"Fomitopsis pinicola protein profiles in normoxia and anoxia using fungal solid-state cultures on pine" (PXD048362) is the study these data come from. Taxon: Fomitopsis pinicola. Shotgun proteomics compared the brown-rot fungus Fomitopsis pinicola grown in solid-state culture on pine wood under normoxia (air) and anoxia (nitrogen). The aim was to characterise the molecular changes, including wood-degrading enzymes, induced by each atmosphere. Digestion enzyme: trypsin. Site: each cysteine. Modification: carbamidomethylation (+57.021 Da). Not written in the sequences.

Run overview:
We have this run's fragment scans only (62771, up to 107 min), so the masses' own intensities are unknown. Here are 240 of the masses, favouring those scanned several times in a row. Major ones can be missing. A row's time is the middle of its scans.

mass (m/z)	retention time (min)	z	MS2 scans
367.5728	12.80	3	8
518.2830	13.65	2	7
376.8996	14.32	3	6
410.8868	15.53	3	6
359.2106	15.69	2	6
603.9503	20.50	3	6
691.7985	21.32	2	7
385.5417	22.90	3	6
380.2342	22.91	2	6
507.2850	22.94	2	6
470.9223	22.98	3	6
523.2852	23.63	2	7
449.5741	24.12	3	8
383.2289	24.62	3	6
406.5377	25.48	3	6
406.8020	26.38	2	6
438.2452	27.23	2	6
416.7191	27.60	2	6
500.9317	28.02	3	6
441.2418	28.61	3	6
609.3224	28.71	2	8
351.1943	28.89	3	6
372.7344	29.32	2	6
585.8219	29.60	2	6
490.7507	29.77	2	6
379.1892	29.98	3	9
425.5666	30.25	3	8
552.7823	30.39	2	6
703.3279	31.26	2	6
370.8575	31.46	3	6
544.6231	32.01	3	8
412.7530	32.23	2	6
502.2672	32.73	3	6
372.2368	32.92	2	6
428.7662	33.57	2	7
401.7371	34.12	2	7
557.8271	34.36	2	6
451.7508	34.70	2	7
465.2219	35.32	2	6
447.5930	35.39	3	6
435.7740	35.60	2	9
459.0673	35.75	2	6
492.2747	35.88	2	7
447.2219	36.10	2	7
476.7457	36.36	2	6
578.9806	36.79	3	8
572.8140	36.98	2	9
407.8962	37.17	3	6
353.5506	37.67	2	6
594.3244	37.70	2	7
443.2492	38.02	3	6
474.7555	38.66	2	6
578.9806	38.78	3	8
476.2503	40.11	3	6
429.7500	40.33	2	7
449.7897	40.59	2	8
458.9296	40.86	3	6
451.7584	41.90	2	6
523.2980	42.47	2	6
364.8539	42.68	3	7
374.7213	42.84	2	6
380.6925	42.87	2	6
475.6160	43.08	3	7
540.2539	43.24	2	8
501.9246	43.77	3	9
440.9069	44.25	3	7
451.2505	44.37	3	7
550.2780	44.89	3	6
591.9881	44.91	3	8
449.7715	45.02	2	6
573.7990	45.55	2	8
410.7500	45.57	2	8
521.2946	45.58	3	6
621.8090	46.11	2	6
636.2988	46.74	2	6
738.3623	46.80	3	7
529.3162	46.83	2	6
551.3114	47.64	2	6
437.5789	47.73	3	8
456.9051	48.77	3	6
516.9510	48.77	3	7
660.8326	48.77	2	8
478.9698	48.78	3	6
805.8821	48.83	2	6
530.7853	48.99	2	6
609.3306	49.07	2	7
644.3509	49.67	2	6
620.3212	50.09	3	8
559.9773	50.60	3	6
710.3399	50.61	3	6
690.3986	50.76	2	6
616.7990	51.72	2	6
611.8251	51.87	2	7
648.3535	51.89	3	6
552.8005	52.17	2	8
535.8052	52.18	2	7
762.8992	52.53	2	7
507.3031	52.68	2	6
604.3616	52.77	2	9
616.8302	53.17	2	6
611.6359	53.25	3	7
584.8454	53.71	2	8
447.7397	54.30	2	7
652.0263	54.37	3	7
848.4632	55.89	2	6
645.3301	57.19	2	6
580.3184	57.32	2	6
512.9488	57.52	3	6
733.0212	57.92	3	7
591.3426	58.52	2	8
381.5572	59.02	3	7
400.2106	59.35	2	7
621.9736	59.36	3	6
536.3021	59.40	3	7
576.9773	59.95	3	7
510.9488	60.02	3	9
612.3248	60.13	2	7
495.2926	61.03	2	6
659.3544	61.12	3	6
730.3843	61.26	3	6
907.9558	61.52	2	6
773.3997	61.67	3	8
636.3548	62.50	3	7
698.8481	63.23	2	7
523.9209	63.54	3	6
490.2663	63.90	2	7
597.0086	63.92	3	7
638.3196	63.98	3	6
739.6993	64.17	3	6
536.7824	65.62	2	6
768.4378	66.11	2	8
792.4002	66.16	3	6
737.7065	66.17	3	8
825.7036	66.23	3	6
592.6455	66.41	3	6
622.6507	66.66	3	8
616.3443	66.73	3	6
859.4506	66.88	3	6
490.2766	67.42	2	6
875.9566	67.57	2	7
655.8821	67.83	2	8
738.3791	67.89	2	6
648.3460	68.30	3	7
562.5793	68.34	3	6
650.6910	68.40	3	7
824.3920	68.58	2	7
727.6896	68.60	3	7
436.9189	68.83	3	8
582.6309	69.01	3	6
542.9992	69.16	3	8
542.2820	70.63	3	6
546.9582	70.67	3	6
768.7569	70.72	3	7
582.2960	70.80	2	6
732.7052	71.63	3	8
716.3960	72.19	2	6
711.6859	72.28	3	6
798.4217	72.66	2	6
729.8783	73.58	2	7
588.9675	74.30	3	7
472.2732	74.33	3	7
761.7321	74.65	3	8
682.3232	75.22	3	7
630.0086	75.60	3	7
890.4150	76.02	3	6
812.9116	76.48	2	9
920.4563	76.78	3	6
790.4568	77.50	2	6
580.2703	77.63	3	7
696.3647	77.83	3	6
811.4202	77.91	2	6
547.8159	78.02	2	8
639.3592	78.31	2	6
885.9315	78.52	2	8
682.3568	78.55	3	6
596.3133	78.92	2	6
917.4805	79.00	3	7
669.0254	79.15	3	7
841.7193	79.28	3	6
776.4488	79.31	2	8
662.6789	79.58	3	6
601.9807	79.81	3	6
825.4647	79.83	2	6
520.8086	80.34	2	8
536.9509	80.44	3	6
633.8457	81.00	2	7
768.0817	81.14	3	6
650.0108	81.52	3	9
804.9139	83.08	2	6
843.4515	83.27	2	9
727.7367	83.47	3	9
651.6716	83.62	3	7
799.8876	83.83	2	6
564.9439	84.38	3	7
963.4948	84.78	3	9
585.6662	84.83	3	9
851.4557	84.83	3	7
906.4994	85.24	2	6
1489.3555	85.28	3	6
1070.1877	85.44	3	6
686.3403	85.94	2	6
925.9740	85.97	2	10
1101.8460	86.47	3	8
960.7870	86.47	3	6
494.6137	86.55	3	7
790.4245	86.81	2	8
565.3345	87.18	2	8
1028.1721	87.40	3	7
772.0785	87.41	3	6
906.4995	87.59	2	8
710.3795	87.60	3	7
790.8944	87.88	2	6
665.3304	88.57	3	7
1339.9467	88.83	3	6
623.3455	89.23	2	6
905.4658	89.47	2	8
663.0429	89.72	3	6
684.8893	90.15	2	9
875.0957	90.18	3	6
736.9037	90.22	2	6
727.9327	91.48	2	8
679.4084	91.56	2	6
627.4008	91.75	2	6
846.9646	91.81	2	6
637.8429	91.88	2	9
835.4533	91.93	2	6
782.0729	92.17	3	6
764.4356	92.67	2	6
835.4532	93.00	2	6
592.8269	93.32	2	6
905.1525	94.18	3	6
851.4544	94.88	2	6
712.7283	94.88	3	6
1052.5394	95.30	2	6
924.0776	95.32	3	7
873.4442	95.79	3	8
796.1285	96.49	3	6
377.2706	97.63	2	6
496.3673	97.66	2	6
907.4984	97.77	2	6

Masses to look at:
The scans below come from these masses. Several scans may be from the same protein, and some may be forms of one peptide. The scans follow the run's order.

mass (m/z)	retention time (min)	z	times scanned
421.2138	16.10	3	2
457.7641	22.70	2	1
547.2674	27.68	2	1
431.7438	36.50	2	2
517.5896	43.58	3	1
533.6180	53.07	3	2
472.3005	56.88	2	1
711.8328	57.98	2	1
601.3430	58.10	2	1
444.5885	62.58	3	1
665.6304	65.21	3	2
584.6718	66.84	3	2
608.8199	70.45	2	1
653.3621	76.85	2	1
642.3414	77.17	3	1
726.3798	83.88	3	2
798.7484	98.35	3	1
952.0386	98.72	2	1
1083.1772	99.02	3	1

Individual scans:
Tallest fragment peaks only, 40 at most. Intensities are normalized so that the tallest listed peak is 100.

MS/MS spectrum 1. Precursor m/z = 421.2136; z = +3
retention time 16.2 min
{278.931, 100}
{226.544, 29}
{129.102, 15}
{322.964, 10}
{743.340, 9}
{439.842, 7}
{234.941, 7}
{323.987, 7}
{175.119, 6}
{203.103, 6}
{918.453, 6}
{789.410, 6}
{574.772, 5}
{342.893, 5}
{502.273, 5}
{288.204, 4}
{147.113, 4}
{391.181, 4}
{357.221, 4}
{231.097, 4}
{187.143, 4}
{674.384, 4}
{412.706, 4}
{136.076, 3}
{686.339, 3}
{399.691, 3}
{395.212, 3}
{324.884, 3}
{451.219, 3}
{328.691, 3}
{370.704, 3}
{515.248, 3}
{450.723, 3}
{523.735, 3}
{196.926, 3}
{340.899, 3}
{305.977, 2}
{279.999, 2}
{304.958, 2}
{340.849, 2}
Peak labels:
mz,ion
175.119,y(1)
918.453,y(7)
789.410,y(6)
574.772,y(9)++
288.204,y(2)
187.143,a(2)
674.384,y(5)
395.212,y(6)++
451.219,y(7)-NH3++
328.691,y(5)-H2O++
515.248,y(8)-H2O++
450.723,y(7)-H2O++
Best candidate: LTEEDEKEIR
How sure: near certain, 99%
Lower-ranked matches: n/a

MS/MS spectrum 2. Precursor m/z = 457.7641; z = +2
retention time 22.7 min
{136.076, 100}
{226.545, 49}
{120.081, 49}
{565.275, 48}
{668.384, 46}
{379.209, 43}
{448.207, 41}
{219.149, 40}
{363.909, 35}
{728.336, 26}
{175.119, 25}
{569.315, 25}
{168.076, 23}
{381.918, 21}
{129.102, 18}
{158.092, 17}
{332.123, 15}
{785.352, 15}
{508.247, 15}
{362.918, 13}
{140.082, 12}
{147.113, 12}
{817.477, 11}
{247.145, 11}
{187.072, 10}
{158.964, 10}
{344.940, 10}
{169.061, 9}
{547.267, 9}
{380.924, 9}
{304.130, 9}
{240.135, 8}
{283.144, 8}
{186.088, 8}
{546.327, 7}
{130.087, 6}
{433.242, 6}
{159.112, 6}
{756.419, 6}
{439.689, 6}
Peak labels:
mz,ion
120.081,imm F
668.384,y(6)
219.149,a(2)
175.119,y(1)
569.315,y(5)
158.092,y(1)-NH3
247.145,b(2)
Best candidate: FVVGSHLR
How sure: very likely, 90%
Lower-ranked matches: n/a
Probable second peptide in the scan: QGYGEGFR [z=2] - b(2) 186.088, y(3) 379.209, y(5) 565.275, y(6) 728.336, y(7) 785.352

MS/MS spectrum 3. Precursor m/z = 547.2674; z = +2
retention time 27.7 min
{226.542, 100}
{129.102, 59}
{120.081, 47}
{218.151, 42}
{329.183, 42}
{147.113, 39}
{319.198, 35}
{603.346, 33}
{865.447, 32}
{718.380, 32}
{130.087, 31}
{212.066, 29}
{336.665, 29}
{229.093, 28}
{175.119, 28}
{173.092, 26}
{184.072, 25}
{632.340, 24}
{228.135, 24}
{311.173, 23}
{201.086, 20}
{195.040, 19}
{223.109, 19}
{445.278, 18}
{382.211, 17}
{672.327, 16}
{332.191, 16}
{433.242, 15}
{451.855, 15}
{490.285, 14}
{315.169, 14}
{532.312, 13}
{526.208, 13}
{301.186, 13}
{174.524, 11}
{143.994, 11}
Peak labels:
mz,ion
129.102,y(1)-H2O
120.081,imm F
218.151,y(2)
147.113,y(1)
603.346,y(6)
865.447,y(8)
718.380,y(7)
130.087,y(1)-NH3
212.066,b(2)-NH3
229.093,b(2)
445.278,y(4)
332.191,y(3)
315.169,y(3)-NH3
532.312,y(5)
Best candidate: NNFDASLNAK
How sure: near certain, 99%
Lower-ranked matches: n/a

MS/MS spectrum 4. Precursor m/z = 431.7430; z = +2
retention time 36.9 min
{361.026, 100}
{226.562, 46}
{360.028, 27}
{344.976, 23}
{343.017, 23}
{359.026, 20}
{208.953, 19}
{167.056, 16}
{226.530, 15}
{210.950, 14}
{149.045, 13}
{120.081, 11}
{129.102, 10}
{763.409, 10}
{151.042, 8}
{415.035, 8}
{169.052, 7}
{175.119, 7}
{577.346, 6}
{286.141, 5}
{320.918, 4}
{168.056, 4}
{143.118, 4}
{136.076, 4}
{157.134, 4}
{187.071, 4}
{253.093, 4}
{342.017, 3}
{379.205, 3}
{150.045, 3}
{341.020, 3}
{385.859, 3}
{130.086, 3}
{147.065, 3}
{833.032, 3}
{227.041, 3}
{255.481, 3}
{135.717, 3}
Peak labels:
mz,ion
120.081,imm F
129.102,a(2)
763.409,y(7)
175.119,y(1)
577.346,y(5)
286.141,b(3)
379.205,y(3)
Best candidate: VGEVVGFR
How sure: very likely, 90%
Lower-ranked matches: n/a

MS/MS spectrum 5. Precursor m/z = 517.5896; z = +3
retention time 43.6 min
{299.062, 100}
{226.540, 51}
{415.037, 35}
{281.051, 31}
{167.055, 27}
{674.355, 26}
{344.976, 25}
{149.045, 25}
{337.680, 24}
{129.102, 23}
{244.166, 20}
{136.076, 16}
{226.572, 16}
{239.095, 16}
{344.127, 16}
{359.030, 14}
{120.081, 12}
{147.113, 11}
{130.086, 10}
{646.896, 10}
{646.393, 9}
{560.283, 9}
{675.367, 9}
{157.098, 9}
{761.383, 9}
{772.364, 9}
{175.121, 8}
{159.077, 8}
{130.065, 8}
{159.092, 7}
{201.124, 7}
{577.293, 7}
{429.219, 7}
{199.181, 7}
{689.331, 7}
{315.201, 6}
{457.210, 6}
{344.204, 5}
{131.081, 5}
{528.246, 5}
Peak labels:
mz,ion
674.355,y(6)
337.680,y(6)++
129.102,y(1)-H2O
147.113,y(1)
130.086,y(1)-NH3
560.283,b(5)
761.383,y(7)
772.364,b(7)-H2O
159.092,imm W
201.124,y(2)-NH3
577.293,y(5)
689.331,b(6)
Best candidate: KGTSWETSPMDIAK
How sure: very likely, 90%
Lower-ranked matches: n/a

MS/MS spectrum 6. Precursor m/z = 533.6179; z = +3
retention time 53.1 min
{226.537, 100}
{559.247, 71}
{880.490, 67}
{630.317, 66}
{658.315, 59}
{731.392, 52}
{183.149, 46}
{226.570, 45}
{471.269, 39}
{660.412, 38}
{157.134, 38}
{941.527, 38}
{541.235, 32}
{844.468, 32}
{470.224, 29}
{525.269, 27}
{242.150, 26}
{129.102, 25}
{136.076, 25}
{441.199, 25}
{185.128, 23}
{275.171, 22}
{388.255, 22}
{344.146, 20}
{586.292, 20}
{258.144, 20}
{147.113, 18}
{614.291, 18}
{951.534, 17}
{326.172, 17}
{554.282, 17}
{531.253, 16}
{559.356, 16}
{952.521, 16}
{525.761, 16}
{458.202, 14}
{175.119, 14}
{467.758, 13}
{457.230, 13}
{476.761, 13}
Peak labels:
mz,ion
559.247,b(5)
630.317,a(6)
658.315,b(6)
731.392,y(6)
471.269,y(8)++
941.527,y(8)
541.235,b(5)-H2O
129.102,y(1)-H2O
441.199,int. PLDD
275.171,y(2)
388.255,y(3)
344.146,int. LDD
258.144,y(2)-NH3
147.113,y(1)
326.172,int. PLD
554.282,int. PLDDI
531.253,a(5)
458.202,b(4)
457.230,int. LDDI
Best candidate: GRDETVPLDDIIQK
How sure: near certain, 99%
Lower-ranked matches: n/a

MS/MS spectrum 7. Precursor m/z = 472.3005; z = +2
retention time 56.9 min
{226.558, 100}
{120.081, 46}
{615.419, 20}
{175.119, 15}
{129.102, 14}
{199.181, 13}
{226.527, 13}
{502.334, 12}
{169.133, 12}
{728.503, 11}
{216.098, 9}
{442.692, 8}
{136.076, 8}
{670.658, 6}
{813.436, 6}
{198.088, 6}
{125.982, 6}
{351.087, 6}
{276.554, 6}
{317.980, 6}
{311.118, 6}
Peak labels:
mz,ion
615.419,y(5)
175.119,y(1)
502.334,y(4)
728.503,y(6)
216.098,b(2)
198.088,b(2)-H2O
Best candidate: NTILITLR
How sure: near certain, 99%
Lower-ranked matches: n/a

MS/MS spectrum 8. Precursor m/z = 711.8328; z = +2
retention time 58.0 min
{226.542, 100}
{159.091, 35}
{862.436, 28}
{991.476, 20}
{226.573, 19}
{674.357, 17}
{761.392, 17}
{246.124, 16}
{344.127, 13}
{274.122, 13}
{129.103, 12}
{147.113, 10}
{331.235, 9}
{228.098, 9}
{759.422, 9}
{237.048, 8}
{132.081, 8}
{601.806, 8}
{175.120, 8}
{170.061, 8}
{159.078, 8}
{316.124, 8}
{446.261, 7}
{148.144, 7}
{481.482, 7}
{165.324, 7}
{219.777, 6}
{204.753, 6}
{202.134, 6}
Against scan 5, this peptide measures about 128.10 Da lighter. Recurring here: that scan's y(1), y(6) and y(7).
Peak labels:
mz,ion
159.091,imm W
862.436,y(8)
991.476,y(9)
674.357,y(6)
761.392,y(7)
344.127,int. PMD
129.103,y(1)-H2O
147.113,y(1)
331.235,y(3)
228.098,b(3)-H2O
159.078,b(2)
446.261,y(4)
Best candidate: GTSWETSPMDIAK
How sure: near certain, 99%
Lower-ranked matches: n/a

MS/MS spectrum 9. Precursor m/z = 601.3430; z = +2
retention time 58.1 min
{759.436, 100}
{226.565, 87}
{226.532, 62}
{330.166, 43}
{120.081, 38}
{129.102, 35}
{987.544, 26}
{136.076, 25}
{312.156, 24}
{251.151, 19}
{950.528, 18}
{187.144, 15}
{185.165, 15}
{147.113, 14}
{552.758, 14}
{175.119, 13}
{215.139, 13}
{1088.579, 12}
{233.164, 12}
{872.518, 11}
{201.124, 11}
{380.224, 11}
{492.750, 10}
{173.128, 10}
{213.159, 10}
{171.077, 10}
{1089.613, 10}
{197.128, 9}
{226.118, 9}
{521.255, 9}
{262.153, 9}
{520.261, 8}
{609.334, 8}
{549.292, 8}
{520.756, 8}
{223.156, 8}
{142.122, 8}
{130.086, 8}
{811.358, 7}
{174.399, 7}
Peak labels:
mz,ion
759.436,y(7)
330.166,b(3)
987.544,y(9)
312.156,b(3)-H2O
187.144,a(2)
175.119,y(1)
215.139,b(2)
872.518,y(8)
380.224,y(7)++
197.128,b(2)-H2O
Best candidate: ITDLPLSSSLR
How sure: near certain, 99%
Lower-ranked matches: n/a

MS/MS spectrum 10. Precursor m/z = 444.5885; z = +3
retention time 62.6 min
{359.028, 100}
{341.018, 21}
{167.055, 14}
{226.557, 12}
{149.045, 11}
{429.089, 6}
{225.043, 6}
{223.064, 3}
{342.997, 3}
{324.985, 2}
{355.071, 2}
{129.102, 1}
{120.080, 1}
Peak labels:
mz,ion
120.080,imm F
Best candidate: VFKDPVNMLLR
How sure: toss-up, 60%
Lower-ranked matches: other [toss-up, 40%]

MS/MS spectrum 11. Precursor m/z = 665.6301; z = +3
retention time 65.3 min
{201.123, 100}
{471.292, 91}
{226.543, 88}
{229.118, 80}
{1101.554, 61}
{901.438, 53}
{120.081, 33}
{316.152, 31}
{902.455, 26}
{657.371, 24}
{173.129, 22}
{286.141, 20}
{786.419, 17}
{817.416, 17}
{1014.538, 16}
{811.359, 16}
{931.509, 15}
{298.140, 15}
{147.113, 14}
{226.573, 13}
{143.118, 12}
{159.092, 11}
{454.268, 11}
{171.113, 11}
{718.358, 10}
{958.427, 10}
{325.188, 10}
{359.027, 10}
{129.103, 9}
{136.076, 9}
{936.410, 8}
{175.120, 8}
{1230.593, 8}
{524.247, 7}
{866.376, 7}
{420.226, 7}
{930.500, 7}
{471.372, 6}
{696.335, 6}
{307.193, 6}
Peak labels:
mz,ion
120.081,imm F
316.152,b(3)
811.359,y(6)
298.140,b(3)-H2O
147.113,y(1)
159.092,imm W
958.427,y(7)
129.103,y(1)-H2O
936.410,b(9)
524.247,b(5)
420.226,y(3)
696.335,y(5)
Best candidate: VSEHAPEDATFDEFWSK
How sure: near certain, 99%
Lower-ranked matches: n/a
Probable second peptide in the scan: VESLDEWPNLK [z=2] - b(2) 229.118, y(4) 471.292, y(5) 657.371, y(6) 786.419, y(7) 901.438, y(9) 1101.554, y(10) 1230.593

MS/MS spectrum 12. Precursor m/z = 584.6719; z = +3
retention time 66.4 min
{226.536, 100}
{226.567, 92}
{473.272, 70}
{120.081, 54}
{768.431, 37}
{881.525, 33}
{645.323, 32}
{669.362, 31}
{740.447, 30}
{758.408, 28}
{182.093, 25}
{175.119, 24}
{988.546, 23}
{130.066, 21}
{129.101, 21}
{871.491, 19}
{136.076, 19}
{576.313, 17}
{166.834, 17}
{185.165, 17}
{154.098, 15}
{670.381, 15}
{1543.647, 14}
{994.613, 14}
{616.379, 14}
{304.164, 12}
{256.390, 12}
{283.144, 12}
Peak labels:
mz,ion
473.272,y(5)
768.431,b(7)
881.525,b(8)
645.323,y(7)
669.362,b(6)
740.447,a(7)
758.408,y(8)
129.101,y(1)-H2O
871.491,y(9)
994.613,b(9)
Best candidate: IRGDINVLLLGDPGTAK
How sure: toss-up, 45%
Lower-ranked matches: LRGDINVLLLGDPGTAK [toss-up, 45%]
These differ only by I and L, which have the same mass.

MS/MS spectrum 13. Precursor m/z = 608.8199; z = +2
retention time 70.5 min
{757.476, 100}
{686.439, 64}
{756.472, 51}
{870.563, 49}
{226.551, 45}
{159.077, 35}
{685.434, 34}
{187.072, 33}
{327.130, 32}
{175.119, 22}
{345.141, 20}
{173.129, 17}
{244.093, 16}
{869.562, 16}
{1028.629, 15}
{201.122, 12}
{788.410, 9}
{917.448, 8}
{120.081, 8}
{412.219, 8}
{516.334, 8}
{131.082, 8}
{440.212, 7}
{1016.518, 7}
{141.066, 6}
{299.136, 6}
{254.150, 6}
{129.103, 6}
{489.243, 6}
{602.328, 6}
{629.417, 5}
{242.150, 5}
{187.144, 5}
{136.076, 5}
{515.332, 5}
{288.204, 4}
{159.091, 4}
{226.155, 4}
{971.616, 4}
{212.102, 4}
Peak labels:
mz,ion
175.119,y(1)
173.129,a(2)
201.122,b(2)
788.410,y(6)
917.448,y(7)
1016.518,y(8)
489.243,y(4)
602.328,y(5)
159.091,imm W
Best candidate: SIVEWIANER
How sure: very likely, 90%
Lower-ranked matches: n/a
Probable second peptide in the scan: DAGTIAGLQVLR [z=2] - b(2) 187.072, b(3) 244.093, y(2) 288.204, b(4) 345.141, y(4) 515.332, y(6) 685.434, y(7) 756.472, y(8) 869.562

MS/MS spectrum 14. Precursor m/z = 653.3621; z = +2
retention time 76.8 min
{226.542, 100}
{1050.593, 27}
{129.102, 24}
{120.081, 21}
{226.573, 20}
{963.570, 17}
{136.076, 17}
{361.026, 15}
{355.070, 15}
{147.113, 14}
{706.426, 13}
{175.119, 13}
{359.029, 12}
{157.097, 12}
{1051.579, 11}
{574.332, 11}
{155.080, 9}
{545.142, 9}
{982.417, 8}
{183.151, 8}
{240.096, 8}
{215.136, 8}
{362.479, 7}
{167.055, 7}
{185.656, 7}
Peak labels:
mz,ion
1050.593,y(10)
963.570,y(9)
136.076,imm Y
706.426,y(6)
175.119,y(1)
574.332,y(11)++
Best candidate: ASPSGSLLAYLAR
How sure: very likely, 90%
Lower-ranked matches: n/a

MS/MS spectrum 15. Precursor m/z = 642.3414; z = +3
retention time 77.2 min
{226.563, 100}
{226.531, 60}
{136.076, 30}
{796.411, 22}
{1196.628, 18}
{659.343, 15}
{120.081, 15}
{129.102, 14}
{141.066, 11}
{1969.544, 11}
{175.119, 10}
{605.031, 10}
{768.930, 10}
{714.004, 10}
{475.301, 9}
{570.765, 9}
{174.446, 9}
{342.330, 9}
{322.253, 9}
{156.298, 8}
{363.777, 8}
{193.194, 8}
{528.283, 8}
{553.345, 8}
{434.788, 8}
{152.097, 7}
Peak labels:
mz,ion
796.411,y(7)
1196.628,y(11)
659.343,y(6)
175.119,y(1)
768.930,y(15)++
Best candidate: ADTTGALVSSLLHADAQVR
How sure: very likely, 90%
Lower-ranked matches: n/a

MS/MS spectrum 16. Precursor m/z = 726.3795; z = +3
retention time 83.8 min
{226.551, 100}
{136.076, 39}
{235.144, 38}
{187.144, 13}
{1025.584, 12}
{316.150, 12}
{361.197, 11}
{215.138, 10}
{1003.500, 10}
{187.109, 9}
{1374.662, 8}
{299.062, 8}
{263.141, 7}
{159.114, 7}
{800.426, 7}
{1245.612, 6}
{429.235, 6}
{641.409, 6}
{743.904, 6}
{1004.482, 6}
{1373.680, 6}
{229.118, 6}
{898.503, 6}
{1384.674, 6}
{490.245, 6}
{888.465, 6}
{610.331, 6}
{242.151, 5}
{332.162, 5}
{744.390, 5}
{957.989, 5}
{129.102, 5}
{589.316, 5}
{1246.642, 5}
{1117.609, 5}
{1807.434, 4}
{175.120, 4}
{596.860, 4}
Peak labels:
mz,ion
136.076,imm Y
235.144,a(2)
316.150,int. SVE
361.197,y(2)
1003.500,y(8)
263.141,b(2)
800.426,y(13)++
1245.612,y(10)
429.235,int. SVEL
1373.680,y(11)
490.245,y(3)
888.465,y(7)
332.162,b(3)-H2O
957.989,y(16)++
589.316,y(4)
175.120,y(1)
Best candidate: YVSVELLQELDNGKVEWR
How sure: near certain, 99%
Lower-ranked matches: n/a

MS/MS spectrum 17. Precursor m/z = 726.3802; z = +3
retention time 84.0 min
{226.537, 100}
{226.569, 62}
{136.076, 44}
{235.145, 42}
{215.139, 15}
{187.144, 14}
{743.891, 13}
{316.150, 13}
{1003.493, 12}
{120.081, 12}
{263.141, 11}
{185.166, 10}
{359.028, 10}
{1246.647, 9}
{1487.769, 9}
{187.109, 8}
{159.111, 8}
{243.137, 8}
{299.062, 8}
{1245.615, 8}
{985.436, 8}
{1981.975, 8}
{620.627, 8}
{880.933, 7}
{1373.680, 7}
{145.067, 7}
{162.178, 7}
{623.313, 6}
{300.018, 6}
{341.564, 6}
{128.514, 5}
Same precursor as scan 16 and at about the same time. Recurring here: scan 16's b(2), y(8), y(10) and y(11).
Peak labels:
mz,ion
136.076,imm Y
235.145,a(2)
743.891,y(12)++
316.150,int. SVE
1003.493,y(8)
263.141,b(2)
1245.615,y(10)
1373.680,y(11)
623.313,y(10)++
Best candidate: YVSVELLQELDNGKVEWR
How sure: very likely, 90%
Lower-ranked matches: n/a

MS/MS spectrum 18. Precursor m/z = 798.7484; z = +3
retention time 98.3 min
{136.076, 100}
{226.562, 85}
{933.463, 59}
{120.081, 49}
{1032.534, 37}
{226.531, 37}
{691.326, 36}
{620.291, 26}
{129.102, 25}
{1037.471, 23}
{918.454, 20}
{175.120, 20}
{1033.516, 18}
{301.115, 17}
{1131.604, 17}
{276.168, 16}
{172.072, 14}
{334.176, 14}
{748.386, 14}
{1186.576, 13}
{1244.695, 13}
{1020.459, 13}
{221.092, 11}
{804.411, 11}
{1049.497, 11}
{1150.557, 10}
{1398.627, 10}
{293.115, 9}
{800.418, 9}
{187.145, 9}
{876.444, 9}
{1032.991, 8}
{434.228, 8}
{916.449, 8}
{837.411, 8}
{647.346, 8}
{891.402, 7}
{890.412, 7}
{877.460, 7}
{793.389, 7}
Peak labels:
mz,ion
136.076,imm Y
933.463,y(8)
120.081,imm F
1032.534,y(9)
1037.471,b(9)
175.120,y(1)
301.115,b(3)
1131.604,y(10)
276.168,y(2)
172.072,b(2)
748.386,y(6)
1244.695,y(11)
1150.557,b(10)
876.444,y(7)
Best candidate: NGEIAQYNFILVVGQTELETR
How sure: near certain, 99%
Lower-ranked matches: n/a

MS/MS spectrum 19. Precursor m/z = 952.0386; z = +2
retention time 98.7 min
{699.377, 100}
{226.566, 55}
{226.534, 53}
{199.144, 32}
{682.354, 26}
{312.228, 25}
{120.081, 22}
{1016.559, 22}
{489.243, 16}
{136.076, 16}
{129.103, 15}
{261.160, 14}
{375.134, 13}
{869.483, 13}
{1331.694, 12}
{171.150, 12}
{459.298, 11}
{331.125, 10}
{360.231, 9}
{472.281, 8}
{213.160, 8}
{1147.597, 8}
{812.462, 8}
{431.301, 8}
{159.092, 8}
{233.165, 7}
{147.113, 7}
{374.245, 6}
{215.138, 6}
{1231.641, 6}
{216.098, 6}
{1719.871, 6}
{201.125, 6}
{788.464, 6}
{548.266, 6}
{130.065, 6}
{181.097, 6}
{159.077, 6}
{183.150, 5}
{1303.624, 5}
Peak labels:
mz,ion
699.377,y(6)
199.144,b(2)
682.354,y(6)-NH3
312.228,b(3)
120.081,imm F
1016.559,y(9)
489.243,y(4)
129.103,y(1)-H2O
261.160,y(2)
869.483,y(8)
1331.694,y(12)
171.150,a(2)
459.298,b(4)
360.231,int. VLF
213.160,int. VL
812.462,y(7)
431.301,a(4)
147.113,y(1)
374.245,int. LFL
215.138,int. LT
788.464,b(7)
Best candidate: VVLFLTDVFGIPLNNNK
How sure: near certain, 99%
Lower-ranked matches: n/a

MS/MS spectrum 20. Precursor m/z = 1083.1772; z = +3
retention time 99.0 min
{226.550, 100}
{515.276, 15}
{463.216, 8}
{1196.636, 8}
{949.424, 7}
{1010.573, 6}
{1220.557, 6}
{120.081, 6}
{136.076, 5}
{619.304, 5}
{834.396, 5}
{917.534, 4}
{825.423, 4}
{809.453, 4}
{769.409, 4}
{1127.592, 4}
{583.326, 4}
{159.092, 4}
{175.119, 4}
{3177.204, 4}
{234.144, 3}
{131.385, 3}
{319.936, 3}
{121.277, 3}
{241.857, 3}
Peak labels:
mz,ion
463.216,y(4)
949.424,y(9)
1220.557,y(12)
619.304,y(6)
834.396,y(8)
769.409,b(7)
583.326,b(6)
159.092,imm W
234.144,y(2)
Best candidate: MAPLGLWLEMEIGITGGEEDGVDNTGVDNSK
How sure: very likely, 90%
Lower-ranked matches: n/a

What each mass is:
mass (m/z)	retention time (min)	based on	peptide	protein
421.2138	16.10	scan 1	LTEEDEKEIR	DNA replication licensing factor MCM2 (S8ECA7)
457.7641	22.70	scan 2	FVVGSHLR	DNA replication licensing factor MCM2 (S8ECA7)
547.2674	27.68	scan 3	NNFDASLNAK	DNA replication licensing factor MCM2 (S8ECA7)
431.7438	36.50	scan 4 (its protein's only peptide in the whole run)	VGEVVGFR	RRM domain-containing protein (S8DPC8) (rests on one peptide)
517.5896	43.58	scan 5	KGTSWETSPMDIAK	Probable threonine--tRNA ligase, cytoplasmic (A0A165KRL3)
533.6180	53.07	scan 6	GRDETVPLDDIIQK	Probable threonine--tRNA ligase, cytoplasmic (A0A165KRL3)
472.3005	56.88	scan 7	NTILITLR	DUF862-domain-containing protein (S8DVA1)
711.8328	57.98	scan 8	GTSWETSPMDIAK	Probable threonine--tRNA ligase, cytoplasmic (A0A165KRL3)
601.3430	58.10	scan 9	ITDLPLSSSLR	DNA replication licensing factor MCM2 (S8ECA7)
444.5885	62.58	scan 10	VFKDPVNMLLR (uncertain)	Transmembrane protein 135 N-terminal domain-containing protein (S8FRF3), if the peptide is right
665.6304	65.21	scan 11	VSEHAPEDATFDEFWSK	DUF3074 domain-containing protein (S8F313)
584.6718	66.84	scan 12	IRGDINVLLLGDPGTAK (I or L uncertain)	DNA replication licensing factor MCM2 (S8ECA7)
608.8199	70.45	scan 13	SIVEWIANER	DNA replication licensing factor MCM2 (S8ECA7)
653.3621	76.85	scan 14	ASPSGSLLAYLAR	Transmembrane protein 135 N-terminal domain-containing protein (S8FRF3)
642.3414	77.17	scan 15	ADTTGALVSSLLHADAQVR	DUF862-domain-containing protein (S8DVA1)
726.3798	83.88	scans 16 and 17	YVSVELLQELDNGKVEWR	DUF3074 domain-containing protein (S8F313)
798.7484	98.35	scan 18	NGEIAQYNFILVVGQTELETR	Probable threonine--tRNA ligase, cytoplasmic (A0A165KRL3)
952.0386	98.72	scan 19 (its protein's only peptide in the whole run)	VVLFLTDVFGIPLNNNK	Alpha/beta-hydrolase (A0A165RIL7) (rests on one peptide)
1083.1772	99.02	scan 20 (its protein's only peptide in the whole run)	MAPLGLWLEMEIGITGGEEDGVDNTGVDNSK	Fructose-bisphosphate aldolase (A0A165LNJ1) (rests on one peptide)

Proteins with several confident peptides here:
- Scans 1, 2, 3, 9, 12 and 13: 6 peptides of DNA replication licensing factor MCM2 (FOMPIDRAFT_140584, S8ECA7, Fomitopsis schrenkii). These scans cover residues 119-128, 223-233, 358-367, 394-403, 451-467 and 616-623 of its 837 residues.
- Scans 5, 6, 8 and 18: 4 peptides of Probable threonine--tRNA ligase, cytoplasmic (DAEQUDRAFT_733762, A0A165KRL3, Daedalea quercina). These scans cover residues 91-104, 666-686 and 700-713 of its 728 residues.
- Scans 7 and 15: 2 peptides of DUF862-domain-containing protein (FOMPIDRAFT_1025353, S8DVA1, Fomitopsis schrenkii). These scans cover residues 492-499 and 522-540 of its 661 residues.
- Scans 11, 16 and 17: 2 peptides of DUF3074 domain-containing protein (FOMPIDRAFT_1136399, S8F313, Fomitopsis schrenkii). These scans cover residues 66-82 and 172-189 of its 240 residues.